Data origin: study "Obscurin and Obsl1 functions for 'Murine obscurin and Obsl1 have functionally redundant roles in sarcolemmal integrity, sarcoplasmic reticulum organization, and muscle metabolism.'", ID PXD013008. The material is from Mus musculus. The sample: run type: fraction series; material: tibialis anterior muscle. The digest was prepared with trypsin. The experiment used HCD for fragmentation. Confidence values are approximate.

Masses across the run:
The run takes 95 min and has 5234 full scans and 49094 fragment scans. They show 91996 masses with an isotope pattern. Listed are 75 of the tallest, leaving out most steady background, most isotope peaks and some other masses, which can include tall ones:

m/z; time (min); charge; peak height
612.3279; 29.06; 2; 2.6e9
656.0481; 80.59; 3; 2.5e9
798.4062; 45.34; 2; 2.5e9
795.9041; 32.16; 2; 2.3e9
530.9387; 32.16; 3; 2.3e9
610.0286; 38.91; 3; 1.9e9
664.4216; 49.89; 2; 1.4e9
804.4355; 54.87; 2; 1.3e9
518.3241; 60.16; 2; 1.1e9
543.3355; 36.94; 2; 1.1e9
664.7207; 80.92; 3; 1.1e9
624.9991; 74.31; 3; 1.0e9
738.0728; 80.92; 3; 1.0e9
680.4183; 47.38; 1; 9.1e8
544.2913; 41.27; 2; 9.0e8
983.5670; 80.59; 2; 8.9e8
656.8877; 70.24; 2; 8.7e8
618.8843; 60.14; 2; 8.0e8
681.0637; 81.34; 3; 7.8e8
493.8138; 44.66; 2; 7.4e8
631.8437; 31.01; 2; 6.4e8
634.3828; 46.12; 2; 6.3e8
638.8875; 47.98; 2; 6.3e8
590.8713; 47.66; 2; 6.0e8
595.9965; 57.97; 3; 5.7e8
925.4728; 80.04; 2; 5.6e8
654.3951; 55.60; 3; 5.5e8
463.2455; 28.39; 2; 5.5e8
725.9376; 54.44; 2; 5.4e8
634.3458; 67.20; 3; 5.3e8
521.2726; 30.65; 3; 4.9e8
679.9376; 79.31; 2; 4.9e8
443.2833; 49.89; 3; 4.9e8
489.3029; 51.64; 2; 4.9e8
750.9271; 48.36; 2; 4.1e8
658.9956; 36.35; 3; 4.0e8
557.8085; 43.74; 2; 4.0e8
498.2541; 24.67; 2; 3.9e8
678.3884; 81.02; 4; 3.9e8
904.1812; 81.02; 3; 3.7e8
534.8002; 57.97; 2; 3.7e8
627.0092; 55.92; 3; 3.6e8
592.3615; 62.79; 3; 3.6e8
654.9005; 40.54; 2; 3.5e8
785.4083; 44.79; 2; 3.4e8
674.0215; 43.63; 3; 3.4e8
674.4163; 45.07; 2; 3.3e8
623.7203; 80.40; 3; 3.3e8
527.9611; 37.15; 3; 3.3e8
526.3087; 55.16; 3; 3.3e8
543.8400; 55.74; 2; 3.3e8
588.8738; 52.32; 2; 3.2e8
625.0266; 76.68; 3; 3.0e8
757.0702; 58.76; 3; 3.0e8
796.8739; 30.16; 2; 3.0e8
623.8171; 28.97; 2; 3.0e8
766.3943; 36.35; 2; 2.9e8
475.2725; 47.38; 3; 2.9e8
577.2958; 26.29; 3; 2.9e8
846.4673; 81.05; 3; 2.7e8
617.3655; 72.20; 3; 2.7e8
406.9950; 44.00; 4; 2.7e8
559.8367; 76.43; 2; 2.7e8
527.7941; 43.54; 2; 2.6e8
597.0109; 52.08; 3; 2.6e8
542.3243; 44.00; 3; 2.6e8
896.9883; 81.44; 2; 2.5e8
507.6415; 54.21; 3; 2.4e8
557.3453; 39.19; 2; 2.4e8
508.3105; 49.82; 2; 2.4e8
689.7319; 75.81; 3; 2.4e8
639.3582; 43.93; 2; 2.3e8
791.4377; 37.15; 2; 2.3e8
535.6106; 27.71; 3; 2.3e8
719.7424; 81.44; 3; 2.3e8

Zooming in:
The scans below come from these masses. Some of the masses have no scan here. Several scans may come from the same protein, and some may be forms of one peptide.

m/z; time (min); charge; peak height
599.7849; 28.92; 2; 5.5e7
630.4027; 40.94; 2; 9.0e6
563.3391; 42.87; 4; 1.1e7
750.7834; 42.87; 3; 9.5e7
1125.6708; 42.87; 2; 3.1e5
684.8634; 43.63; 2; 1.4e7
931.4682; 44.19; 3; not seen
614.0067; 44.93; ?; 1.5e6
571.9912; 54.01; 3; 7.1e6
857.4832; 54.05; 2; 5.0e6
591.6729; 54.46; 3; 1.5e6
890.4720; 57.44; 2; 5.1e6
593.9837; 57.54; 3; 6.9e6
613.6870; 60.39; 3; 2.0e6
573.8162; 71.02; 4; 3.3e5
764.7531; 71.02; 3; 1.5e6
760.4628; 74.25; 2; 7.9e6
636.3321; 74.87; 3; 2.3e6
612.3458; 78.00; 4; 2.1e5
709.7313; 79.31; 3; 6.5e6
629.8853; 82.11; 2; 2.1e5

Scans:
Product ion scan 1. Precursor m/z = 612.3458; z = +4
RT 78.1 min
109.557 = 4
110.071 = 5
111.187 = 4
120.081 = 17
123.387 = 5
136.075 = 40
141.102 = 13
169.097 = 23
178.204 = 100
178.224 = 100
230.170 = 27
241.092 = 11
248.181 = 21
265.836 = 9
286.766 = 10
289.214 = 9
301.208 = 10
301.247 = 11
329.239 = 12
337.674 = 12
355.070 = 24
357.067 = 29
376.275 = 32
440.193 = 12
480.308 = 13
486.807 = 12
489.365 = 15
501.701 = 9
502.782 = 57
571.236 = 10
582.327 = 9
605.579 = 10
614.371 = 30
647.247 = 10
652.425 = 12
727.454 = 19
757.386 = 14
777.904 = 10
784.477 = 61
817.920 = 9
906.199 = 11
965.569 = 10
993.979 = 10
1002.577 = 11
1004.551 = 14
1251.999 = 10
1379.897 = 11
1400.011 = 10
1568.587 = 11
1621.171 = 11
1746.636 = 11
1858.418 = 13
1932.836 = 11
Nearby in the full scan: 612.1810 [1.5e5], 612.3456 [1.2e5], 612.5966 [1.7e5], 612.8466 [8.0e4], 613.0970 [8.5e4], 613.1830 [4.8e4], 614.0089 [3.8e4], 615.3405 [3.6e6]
First choice: not identified

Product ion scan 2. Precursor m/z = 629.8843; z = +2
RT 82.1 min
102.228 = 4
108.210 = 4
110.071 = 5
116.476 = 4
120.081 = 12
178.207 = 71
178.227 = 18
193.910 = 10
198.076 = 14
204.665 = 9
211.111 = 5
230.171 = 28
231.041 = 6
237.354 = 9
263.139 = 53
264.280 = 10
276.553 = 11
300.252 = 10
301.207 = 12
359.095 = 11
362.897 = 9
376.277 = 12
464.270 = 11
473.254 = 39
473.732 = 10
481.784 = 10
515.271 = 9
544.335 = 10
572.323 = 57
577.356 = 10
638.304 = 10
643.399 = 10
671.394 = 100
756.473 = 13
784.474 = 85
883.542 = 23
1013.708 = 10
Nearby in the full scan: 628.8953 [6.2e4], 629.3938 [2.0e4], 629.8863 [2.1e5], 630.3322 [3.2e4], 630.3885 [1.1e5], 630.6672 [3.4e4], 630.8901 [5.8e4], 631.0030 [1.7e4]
First choice: (+229.16)-AGDVVLVIPF
Confidence: near certain
Next best: n/a
Fragment ions: 671.394 (b5), 784.474 (b6), 572.323 (b4), 263.139 (y2), 473.254 (b3), 230.171 (intact tag), 883.542 (b7), 301.207 (b1), 120.081 (imm(F)), 643.399 (a5)

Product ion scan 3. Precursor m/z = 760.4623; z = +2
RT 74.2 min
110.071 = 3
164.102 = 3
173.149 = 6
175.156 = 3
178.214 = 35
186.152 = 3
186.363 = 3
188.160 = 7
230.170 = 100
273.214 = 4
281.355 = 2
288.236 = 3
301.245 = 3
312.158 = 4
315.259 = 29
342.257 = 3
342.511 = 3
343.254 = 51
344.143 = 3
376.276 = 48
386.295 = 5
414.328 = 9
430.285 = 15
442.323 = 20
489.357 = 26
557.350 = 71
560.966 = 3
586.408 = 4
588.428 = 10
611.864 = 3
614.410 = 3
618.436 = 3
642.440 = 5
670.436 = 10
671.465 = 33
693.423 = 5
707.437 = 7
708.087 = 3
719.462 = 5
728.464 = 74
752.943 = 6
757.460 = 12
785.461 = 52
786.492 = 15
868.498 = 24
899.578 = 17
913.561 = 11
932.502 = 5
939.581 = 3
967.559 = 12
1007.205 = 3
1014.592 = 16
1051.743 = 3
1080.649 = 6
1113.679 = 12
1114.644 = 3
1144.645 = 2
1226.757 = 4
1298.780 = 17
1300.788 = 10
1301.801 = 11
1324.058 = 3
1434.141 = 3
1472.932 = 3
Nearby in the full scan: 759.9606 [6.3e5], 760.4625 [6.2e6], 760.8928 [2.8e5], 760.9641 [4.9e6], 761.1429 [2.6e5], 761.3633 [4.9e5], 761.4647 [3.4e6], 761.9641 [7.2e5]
First choice: (+229.16)-LVDLDM(+15.99)VLK(+229.16)
Confidence: near certain
Next best: n/a
Fragment ions: 230.170 (intact tag), 728.464 (parent-CH4SO++), 557.350 (b3), 785.461 (b5), 343.254 (b1), 376.276 (y1), 671.465 (y4-CH4SO), 315.259 (a1), 489.357 (y2), 868.498 (b6-CH4SO), 442.323 (b2), 899.578 (y6-CH4SO), 786.492 (y5-CH4SO), 1113.679 (y8-CH4SO), 588.428 (y3), 670.436 (b4), 414.328 (a2), 1080.649 (b8-CH4SO), 932.502 (b6), 642.440 (a4), 344.143 (int(DLD)), 1144.645 (b8)

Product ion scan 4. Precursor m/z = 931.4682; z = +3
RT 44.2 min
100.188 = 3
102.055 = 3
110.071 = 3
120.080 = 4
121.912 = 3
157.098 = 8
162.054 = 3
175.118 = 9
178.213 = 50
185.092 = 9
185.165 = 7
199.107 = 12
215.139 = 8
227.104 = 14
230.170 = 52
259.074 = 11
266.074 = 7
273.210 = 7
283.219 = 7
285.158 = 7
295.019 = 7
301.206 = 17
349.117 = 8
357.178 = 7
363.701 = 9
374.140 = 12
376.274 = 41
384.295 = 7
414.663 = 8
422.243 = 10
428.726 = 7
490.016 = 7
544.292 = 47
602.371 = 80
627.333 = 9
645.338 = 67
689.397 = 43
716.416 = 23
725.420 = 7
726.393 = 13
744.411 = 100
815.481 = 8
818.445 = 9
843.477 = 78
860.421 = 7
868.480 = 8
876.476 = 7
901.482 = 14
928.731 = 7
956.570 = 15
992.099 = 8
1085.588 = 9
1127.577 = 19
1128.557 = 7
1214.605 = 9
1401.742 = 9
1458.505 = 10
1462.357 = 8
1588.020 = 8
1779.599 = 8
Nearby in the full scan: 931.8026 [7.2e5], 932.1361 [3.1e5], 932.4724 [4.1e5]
First choice: (+229.16)-AAGDTVVIENSDISPEM(+15.99)ESPEK(+229.16)
Confidence: near certain
Next best: n/a
Fragment ions: 744.411 (b6), 602.371 (y3), 843.477 (b7), 645.338 (b5), 230.170 (intact tag), 544.292 (b4), 689.397 (y4), 376.274 (y1), 716.416 (a6), 1127.577 (y8-CH4SO), 301.206 (b1), 956.570 (b8), 901.482 (y6-CH4SO), 227.104 (int(PE)), 726.393 (b6-H2O), 374.140 (int(PEM(+15.99))), 199.107 (int(PE-CO)), 185.092 (int(SP)), 818.445 (y5), 1085.588 (b9), 1214.605 (y9-CH4SO), 627.333 (b5-H2O), 815.481 (a7), 157.098 (int(SP-CO)), 357.178 (int(IEN)), 273.210 (a1), 102.055 (imm(E))

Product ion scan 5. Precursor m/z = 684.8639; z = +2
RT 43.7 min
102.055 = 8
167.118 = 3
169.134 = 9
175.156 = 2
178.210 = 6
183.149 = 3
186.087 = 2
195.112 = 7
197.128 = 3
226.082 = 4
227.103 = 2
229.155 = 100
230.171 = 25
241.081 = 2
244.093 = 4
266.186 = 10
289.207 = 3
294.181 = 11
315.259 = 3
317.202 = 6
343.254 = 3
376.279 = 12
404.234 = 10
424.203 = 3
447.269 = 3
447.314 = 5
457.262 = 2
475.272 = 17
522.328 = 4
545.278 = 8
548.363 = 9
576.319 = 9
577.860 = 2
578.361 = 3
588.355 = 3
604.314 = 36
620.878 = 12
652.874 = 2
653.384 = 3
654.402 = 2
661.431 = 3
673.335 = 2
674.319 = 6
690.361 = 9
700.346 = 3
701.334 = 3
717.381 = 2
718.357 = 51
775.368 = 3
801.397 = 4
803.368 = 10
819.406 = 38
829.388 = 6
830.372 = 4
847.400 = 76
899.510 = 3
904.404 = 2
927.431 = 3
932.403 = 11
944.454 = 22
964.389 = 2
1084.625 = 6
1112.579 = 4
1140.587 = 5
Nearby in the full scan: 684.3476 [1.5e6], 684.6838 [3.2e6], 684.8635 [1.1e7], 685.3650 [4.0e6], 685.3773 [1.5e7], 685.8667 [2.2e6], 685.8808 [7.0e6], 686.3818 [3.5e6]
First choice: (+229.16)-SSQNEAM(+15.99)K(+229.16)
Confidence: very likely
Next best: n/a
Fragment ions: 230.171 (intact tag), 376.279 (y1), 404.234 (b2), 102.055 (imm(E)), 317.202 (b1), 829.388 (b6-NH3), 289.207 (a1), 775.368 (b5)

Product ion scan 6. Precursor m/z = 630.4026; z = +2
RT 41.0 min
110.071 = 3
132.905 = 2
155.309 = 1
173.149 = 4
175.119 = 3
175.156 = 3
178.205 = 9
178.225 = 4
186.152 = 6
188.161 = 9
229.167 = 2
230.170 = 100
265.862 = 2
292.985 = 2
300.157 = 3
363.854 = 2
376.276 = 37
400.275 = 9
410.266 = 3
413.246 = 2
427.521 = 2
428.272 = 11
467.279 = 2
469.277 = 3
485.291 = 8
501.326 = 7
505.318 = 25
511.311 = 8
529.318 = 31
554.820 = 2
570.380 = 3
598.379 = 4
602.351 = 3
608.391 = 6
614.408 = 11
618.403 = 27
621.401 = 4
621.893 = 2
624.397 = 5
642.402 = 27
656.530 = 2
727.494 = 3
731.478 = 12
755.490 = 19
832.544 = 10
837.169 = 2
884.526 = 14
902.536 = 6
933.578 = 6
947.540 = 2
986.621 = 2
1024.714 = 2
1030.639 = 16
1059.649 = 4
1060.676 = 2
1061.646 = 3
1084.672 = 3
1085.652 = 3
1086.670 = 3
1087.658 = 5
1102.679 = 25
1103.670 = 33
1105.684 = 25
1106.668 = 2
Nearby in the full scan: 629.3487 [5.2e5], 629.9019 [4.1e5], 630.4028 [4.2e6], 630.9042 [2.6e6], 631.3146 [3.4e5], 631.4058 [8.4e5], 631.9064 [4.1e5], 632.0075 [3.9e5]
First choice: (+229.16)-PTTIIEK(+229.16)
Confidence: near certain
Next best: n/a
Fragment ions: 230.170 (intact tag), 376.276 (y1), 529.318 (b3), 618.403 (y3), 642.402 (b4), 505.318 (y2), 755.490 (b5), 884.526 (b6), 731.478 (y4), 428.272 (b2), 614.408 (a4), 832.544 (y5), 400.275 (a2), 511.311 (b3-H2O), 501.326 (a3), 933.578 (y6), 624.397 (b4-H2O), 621.401 (parent-H2O++), 410.266 (b2-H2O), 727.494 (a5), 621.893 (parent-NH3++)

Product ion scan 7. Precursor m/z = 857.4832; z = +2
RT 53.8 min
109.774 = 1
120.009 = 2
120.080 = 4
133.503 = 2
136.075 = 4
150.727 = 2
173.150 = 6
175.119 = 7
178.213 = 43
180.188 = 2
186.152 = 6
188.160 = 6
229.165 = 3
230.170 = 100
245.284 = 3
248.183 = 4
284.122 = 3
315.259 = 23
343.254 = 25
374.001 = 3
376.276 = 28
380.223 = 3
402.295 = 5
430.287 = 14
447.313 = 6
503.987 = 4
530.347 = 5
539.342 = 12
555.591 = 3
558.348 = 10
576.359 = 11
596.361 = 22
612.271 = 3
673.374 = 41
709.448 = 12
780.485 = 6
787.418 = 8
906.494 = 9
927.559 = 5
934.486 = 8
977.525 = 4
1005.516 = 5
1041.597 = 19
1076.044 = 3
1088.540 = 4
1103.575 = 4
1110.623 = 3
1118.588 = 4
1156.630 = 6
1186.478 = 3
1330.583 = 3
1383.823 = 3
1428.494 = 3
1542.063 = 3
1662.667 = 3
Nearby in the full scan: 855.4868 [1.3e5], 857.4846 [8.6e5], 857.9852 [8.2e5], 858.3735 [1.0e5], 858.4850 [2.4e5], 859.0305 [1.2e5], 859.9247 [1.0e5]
First choice: (+229.16)-LSQN(+0.98)NFALGYK(+229.16)
Confidence: near certain
Next best: n/a
Fragment ions: 230.170 (intact tag), 673.374 (b4), 376.276 (y1), 343.254 (b1), 315.259 (a1), 596.361 (y3), 1041.597 (y7), 430.287 (b2), 539.342 (y2), 709.448 (y4), 558.348 (b3), 906.494 (a6), 934.486 (b6), 787.418 (b5), 1156.630 (y8), 780.485 (y5), 1005.516 (b7), 530.347 (a3), 402.295 (a2), 927.559 (y6), 977.525 (a7), 120.080 (imm(F)), 136.075 (imm(Y))

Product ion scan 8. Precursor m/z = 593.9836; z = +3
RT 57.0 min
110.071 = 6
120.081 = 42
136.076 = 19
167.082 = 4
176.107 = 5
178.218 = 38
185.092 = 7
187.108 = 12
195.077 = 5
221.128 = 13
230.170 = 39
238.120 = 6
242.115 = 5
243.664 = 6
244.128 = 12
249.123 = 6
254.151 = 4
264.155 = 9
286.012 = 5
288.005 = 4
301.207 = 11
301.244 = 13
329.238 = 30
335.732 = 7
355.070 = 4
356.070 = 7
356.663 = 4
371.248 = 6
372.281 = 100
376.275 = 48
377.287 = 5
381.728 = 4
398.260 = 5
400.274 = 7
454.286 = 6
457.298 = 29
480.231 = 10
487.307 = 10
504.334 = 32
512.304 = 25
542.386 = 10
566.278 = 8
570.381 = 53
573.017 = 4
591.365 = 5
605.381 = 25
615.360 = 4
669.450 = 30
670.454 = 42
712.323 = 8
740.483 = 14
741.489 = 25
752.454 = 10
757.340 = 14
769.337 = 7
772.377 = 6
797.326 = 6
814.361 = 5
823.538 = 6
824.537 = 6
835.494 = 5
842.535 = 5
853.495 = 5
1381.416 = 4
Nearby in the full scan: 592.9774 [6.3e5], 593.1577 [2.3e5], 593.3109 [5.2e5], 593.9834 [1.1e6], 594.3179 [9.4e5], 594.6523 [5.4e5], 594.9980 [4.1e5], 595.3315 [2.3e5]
First choice: (+229.16)-VC(+47.98)NYGLTFTQK(+229.16)
Confidence: very likely
Next best: n/a
Fragment ions: 376.275 (y1), 120.081 (imm(F)), 230.170 (intact tag), 504.334 (y2), 329.238 (b1), 605.381 (y3), 512.304 (y7++), 136.076 (imm(Y)), 757.340 (b4), 301.244 (a1), 480.231 (b2), 752.454 (y4), 487.307 (y2-NH3), 566.278 (a3), 797.326 (b5-NH3), 853.495 (y5), 835.494 (y5-H2O), 814.361 (b5)

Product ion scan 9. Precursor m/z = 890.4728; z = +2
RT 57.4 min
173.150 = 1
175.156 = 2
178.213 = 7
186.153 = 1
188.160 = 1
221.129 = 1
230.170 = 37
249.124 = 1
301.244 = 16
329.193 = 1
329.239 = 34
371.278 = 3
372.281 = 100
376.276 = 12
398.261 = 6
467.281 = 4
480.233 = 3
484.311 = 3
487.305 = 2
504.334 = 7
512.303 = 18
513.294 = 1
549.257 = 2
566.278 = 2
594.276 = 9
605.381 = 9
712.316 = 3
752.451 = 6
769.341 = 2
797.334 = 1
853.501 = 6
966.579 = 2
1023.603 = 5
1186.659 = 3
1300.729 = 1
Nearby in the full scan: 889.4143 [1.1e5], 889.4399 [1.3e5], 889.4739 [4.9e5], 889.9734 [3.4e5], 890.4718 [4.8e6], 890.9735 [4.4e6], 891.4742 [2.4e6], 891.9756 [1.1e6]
Same neutral mass as scan 8, at another charge and at about the same time. The peaks in common include scan 8's b1, b2, y1, y2, y3, y4, y5 and y7++.
First choice: (+229.16)-VC(+47.98)NYGLTFTQK(+229.16)
Confidence: very likely
Next best: n/a
Fragment ions: 230.170 (intact tag), 329.239 (b1), 512.303 (y7++), 301.244 (a1), 376.276 (y1), 594.276 (b3), 605.381 (y3), 504.334 (y2), 752.451 (y4), 853.501 (y5), 1023.603 (y7), 480.233 (b2), 1186.659 (y8), 566.278 (a3), 487.305 (y2-NH3), 966.579 (y6), 797.334 (b5-NH3), 249.124 (int(TF)), 221.129 (int(TF-CO))

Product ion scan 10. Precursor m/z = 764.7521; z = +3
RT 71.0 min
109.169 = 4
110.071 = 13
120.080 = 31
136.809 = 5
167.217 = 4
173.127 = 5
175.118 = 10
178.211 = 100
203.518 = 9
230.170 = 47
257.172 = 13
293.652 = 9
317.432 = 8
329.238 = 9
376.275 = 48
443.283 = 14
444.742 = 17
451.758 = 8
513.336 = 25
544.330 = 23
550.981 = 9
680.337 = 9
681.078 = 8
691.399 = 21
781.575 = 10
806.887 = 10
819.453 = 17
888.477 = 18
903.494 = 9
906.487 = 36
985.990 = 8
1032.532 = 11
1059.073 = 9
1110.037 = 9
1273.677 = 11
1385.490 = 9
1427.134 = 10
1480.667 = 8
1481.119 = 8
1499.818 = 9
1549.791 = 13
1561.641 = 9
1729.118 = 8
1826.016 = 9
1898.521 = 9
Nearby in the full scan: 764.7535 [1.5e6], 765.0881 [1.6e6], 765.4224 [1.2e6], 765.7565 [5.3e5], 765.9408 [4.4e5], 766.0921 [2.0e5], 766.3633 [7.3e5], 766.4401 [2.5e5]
First choice: (+229.16)-VNTFQSIAGLEENFHK(+229.16)
Confidence: near certain
Next best: n/a
Fragment ions: 376.275 (y1), 230.170 (intact tag), 906.487 (b6), 120.080 (imm(F)), 513.336 (y2), 544.330 (b3), 691.399 (b4), 888.477 (b6-H2O), 819.453 (b5), 443.283 (b2), 110.071 (imm(H)), 257.172 (y2++), 1032.532 (y6), 1273.677 (y9), 903.494 (y5), 329.238 (b1)

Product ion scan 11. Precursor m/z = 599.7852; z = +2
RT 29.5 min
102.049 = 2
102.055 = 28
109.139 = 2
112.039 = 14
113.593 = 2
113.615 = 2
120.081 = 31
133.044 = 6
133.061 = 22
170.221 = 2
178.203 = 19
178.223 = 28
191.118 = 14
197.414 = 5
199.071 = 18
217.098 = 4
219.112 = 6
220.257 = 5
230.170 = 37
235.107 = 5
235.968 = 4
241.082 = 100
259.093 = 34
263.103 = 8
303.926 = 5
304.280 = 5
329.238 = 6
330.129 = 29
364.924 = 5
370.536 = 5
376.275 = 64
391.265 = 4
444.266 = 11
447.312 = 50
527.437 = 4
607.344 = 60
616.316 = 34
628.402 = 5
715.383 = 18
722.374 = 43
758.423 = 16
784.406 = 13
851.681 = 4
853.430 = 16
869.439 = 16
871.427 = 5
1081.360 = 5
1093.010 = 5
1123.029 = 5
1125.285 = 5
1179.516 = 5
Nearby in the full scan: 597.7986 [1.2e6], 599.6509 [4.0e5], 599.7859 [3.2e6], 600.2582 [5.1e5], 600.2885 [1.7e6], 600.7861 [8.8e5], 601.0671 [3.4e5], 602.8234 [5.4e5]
First choice: (+42.01)-SEAFDC(+57.02)AK(+229.16)
Confidence: near certain
Next best: n/a
Fragment ions: 241.082 (b2-H2O), 376.275 (y1), 607.344 (y3), 447.312 (y2), 722.374 (y4), 230.170 (intact tag), 259.093 (b2), 120.081 (imm(F)), 330.129 (b3), 102.055 (a1), 869.439 (y5), 191.118 (int(AF-CO)), 263.103 (int(FD)), 133.044 (imm(C(cam))), 219.112 (int(AF)), 235.107 (int(FD-CO))

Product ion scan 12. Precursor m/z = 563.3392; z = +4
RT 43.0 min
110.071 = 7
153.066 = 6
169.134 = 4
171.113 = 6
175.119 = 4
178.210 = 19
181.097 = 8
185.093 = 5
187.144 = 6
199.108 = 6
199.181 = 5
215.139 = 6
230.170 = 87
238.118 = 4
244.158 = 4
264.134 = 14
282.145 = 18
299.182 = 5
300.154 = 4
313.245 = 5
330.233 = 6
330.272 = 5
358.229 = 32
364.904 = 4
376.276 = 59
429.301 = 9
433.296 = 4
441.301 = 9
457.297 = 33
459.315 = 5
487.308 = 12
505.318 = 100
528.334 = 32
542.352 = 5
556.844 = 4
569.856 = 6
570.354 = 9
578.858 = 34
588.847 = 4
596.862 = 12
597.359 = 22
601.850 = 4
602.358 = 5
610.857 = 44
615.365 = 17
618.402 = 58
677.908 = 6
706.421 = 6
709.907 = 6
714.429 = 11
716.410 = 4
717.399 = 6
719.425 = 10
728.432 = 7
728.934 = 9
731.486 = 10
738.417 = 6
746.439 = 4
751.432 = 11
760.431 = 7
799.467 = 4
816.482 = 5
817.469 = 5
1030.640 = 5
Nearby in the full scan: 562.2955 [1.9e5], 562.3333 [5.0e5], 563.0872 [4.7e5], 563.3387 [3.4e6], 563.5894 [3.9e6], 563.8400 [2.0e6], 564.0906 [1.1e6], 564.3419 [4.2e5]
Compared with scan 6, this peptide measures about 990.54 Da heavier. The peaks in common include that scan's y1, y2, y3 and y4.
First choice: (+229.16)-QVASM(+15.99)TK(+229.16)PTTIIEK(+229.16)
Confidence: near certain
Next best: n/a
Fragment ions: 505.318 (y2), 230.170 (intact tag), 376.276 (y1), 618.402 (y3), 610.857 (b7++), 457.297 (b2), 528.334 (b3), 358.229 (b1), 597.359 (b4-H2O), 282.145 (int(PTT-H2O)), 615.365 (b4), 487.308 (y2-H2O), 751.432 (b10-H2O++), 731.486 (y4), 441.301 (int(TK(+229.16)-H2O)), 429.301 (a2), 181.097 (int(PT-H2O)), 760.431 (b10++), 171.113 (int(VA)), 709.907 (b9++), 187.144 (int(TI-CO)), 215.139 (int(TI)), 199.108 (int(PT)), 330.233 (a1), 459.315 (int(TK(+229.16))), 1030.640 (y7), 601.850 (b7-H2O++), 300.154 (int(PTT)), 244.158 (y2-H2O++)

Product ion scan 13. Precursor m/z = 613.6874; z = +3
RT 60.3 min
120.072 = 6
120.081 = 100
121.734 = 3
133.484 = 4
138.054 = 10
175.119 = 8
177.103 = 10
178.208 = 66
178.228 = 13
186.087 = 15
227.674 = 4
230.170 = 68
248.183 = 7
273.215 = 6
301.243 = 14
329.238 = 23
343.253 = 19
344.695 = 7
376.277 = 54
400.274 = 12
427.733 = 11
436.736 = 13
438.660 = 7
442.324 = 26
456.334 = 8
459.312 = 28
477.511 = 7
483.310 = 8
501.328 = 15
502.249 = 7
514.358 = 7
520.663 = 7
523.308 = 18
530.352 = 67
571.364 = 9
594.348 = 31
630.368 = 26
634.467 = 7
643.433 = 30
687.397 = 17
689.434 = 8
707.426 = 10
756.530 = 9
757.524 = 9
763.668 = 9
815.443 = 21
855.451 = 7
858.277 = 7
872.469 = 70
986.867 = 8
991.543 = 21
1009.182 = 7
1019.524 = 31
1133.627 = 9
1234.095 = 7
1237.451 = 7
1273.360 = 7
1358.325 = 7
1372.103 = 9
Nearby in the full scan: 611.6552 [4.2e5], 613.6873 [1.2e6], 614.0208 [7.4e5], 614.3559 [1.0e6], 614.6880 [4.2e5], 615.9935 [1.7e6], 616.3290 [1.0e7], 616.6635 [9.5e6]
First choice: (+229.16)-IGTEGQGFLIAM(+15.99)K(+229.16)
Confidence: near certain
Next best: n/a
Fragment ions: 120.081 (imm(F)), 872.469 (b7), 230.170 (intact tag), 530.352 (y3-CH4SO), 376.277 (y1), 594.348 (y3), 1019.524 (b8), 643.433 (y4-CH4SO), 459.312 (y2-CH4SO), 630.368 (b4), 991.543 (a8), 815.443 (b6), 343.253 (b1), 523.308 (y2), 687.397 (b5), 501.328 (b3), 186.087 (int(GQ)), 400.274 (b2), 707.426 (y4), 483.310 (b3-H2O), 855.451 (b7-NH3)

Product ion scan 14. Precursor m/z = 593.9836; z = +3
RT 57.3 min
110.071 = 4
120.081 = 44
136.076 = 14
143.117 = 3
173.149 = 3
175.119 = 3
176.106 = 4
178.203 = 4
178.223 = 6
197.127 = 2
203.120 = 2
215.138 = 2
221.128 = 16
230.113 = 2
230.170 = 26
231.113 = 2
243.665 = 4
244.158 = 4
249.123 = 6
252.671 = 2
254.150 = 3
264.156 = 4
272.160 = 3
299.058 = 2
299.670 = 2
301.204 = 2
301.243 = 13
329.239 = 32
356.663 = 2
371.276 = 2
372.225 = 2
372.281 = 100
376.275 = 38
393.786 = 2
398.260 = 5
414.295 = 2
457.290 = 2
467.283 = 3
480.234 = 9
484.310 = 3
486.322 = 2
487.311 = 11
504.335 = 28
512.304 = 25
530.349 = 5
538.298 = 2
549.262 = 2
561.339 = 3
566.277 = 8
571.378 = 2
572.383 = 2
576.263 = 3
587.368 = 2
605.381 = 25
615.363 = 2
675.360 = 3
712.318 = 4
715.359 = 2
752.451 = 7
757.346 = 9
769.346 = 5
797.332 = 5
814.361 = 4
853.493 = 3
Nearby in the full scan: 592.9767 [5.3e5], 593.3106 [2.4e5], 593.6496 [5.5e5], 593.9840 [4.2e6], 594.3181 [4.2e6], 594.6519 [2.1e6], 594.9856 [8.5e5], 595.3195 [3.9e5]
The same precursor as scan 8 and at about the same time. Shared peaks include that scan's b4, b5, y1, y2, y3, y4, y5 and y7++.
First choice: (+229.16)-VC(+47.98)NYGLTFTQK(+229.16)
Confidence: very likely
Next best: n/a
Fragment ions: 120.081 (imm(F)), 376.275 (y1), 329.239 (b1), 504.335 (y2), 230.170 (intact tag), 512.304 (y7++), 605.381 (y3), 221.128 (int(TF-CO)), 136.076 (imm(Y)), 301.243 (a1), 487.311 (y2-NH3), 757.346 (b4), 480.234 (b2), 566.277 (a3), 752.451 (y4), 249.123 (int(TF)), 797.332 (b5-NH3), 814.361 (b5), 244.158 (y2-NH3++), 853.493 (y5), 576.263 (b3-H2O), 254.150 (int(GLT-H2O)), 272.160 (int(GLT)), 486.322 (y2-H2O), 231.113 (int(TF-H2O)), 252.671 (y2++), 587.368 (y3-H2O), 197.127 (int(LT-H2O)), 215.138 (int(LT)), 230.113 (int(TQ))

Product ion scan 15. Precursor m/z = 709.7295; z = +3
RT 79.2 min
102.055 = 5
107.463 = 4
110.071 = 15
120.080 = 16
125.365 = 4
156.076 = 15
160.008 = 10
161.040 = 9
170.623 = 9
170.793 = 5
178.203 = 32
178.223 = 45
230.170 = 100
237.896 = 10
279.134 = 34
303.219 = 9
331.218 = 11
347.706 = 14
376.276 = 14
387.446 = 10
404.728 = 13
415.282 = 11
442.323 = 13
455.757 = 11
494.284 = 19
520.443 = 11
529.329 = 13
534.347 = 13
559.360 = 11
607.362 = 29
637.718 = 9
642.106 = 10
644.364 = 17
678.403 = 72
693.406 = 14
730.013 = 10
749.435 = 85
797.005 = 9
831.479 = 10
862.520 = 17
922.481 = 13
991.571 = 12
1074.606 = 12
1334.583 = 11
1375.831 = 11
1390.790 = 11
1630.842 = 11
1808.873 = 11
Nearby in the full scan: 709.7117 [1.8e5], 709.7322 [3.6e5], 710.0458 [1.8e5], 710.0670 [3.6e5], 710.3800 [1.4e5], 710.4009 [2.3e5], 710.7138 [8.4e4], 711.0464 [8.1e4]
First choice: (+229.16)-TYLAALETLDNGK(+229.16)PY
Confidence: near certain
Next best: n/a
Fragment ions: 230.170 (intact tag), 749.435 (b5), 678.403 (b4), 279.134 (y2), 607.362 (b3), 494.284 (b2), 862.520 (b6), 693.406 (y4), 922.481 (y6), 529.329 (int(NGK(+229.16))), 1074.606 (b8-H2O), 991.571 (b7), 331.218 (b1), 303.219 (a1), 102.055 (imm(E))

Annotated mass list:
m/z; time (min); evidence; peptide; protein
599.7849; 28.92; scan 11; (+42.01)-SEAFDC(+57.02)AK(+229.16); Fhl3
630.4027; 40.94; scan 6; (+229.16)-PTTIIEK(+229.16); Fabp3
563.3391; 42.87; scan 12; (+229.16)-QVASM(+15.99)TK(+229.16)PTTIIEK(+229.16); Fabp3
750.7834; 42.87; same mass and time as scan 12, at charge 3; (+229.16)-QVASM(+15.99)TK(+229.16)PTTIIEK(+229.16); Fabp3
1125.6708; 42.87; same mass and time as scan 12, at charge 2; (+229.16)-QVASM(+15.99)TK(+229.16)PTTIIEK(+229.16); Fabp3
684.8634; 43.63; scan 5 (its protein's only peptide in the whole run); (+229.16)-SSQNEAM(+15.99)K(+229.16); Vmn1r90 (rests on one peptide)
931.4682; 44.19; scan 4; (+229.16)-AAGDTVVIENSDISPEM(+15.99)ESPEK(+229.16); Ktn1
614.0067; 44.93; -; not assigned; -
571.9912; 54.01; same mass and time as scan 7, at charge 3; (+229.16)-LSQN(+0.98)NFALGYK(+229.16); Vdac3
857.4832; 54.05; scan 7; (+229.16)-LSQN(+0.98)NFALGYK(+229.16); Vdac3
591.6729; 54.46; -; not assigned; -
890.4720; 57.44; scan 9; (+229.16)-VC(+47.98)NYGLTFTQK(+229.16); Vdac3
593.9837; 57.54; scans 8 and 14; (+229.16)-VC(+47.98)NYGLTFTQK(+229.16); Vdac3
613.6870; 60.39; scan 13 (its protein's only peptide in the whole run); (+229.16)-IGTEGQGFLIAM(+15.99)K(+229.16); Acad8 (rests on one peptide)
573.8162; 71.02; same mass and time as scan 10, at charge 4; (+229.16)-VNTFQSIAGLEENFHK(+229.16); Bin1
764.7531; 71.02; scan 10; (+229.16)-VNTFQSIAGLEENFHK(+229.16); Bin1
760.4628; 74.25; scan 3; (+229.16)-LVDLDM(+15.99)VLK(+229.16); Aldh2
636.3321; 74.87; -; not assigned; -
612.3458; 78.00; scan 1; not assigned; -
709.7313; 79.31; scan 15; (+229.16)-TYLAALETLDNGK(+229.16)PY; Aldh2
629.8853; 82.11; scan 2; (+229.16)-AGDVVLVIPF; Bin1

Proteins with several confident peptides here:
- Scans 2 and 10: 2 peptides of Myc box-dependent-interacting protein 1 (Bin1, O08539). These scans cover residues 239-254 and 538-547 of its 588 residues.
- Scans 3 and 15: 2 peptides of Aldehyde dehydrogenase, mitochondrial (Aldh2, P47738). These scans cover residues 119-133 and 138-146 of its 519 residues.
- Scans 6 and 12: 2 peptides of Fatty acid-binding protein, heart (Fabp3, P11404). These scans cover residues 32-45 of its 133 residues.
- Scans 7, 8, 9 and 14: 2 peptides of Non-selective voltage-gated ion channel VDAC3 (Vdac3, Q60931). These scans cover residues 64-74 and 164-174 of its 283 residues.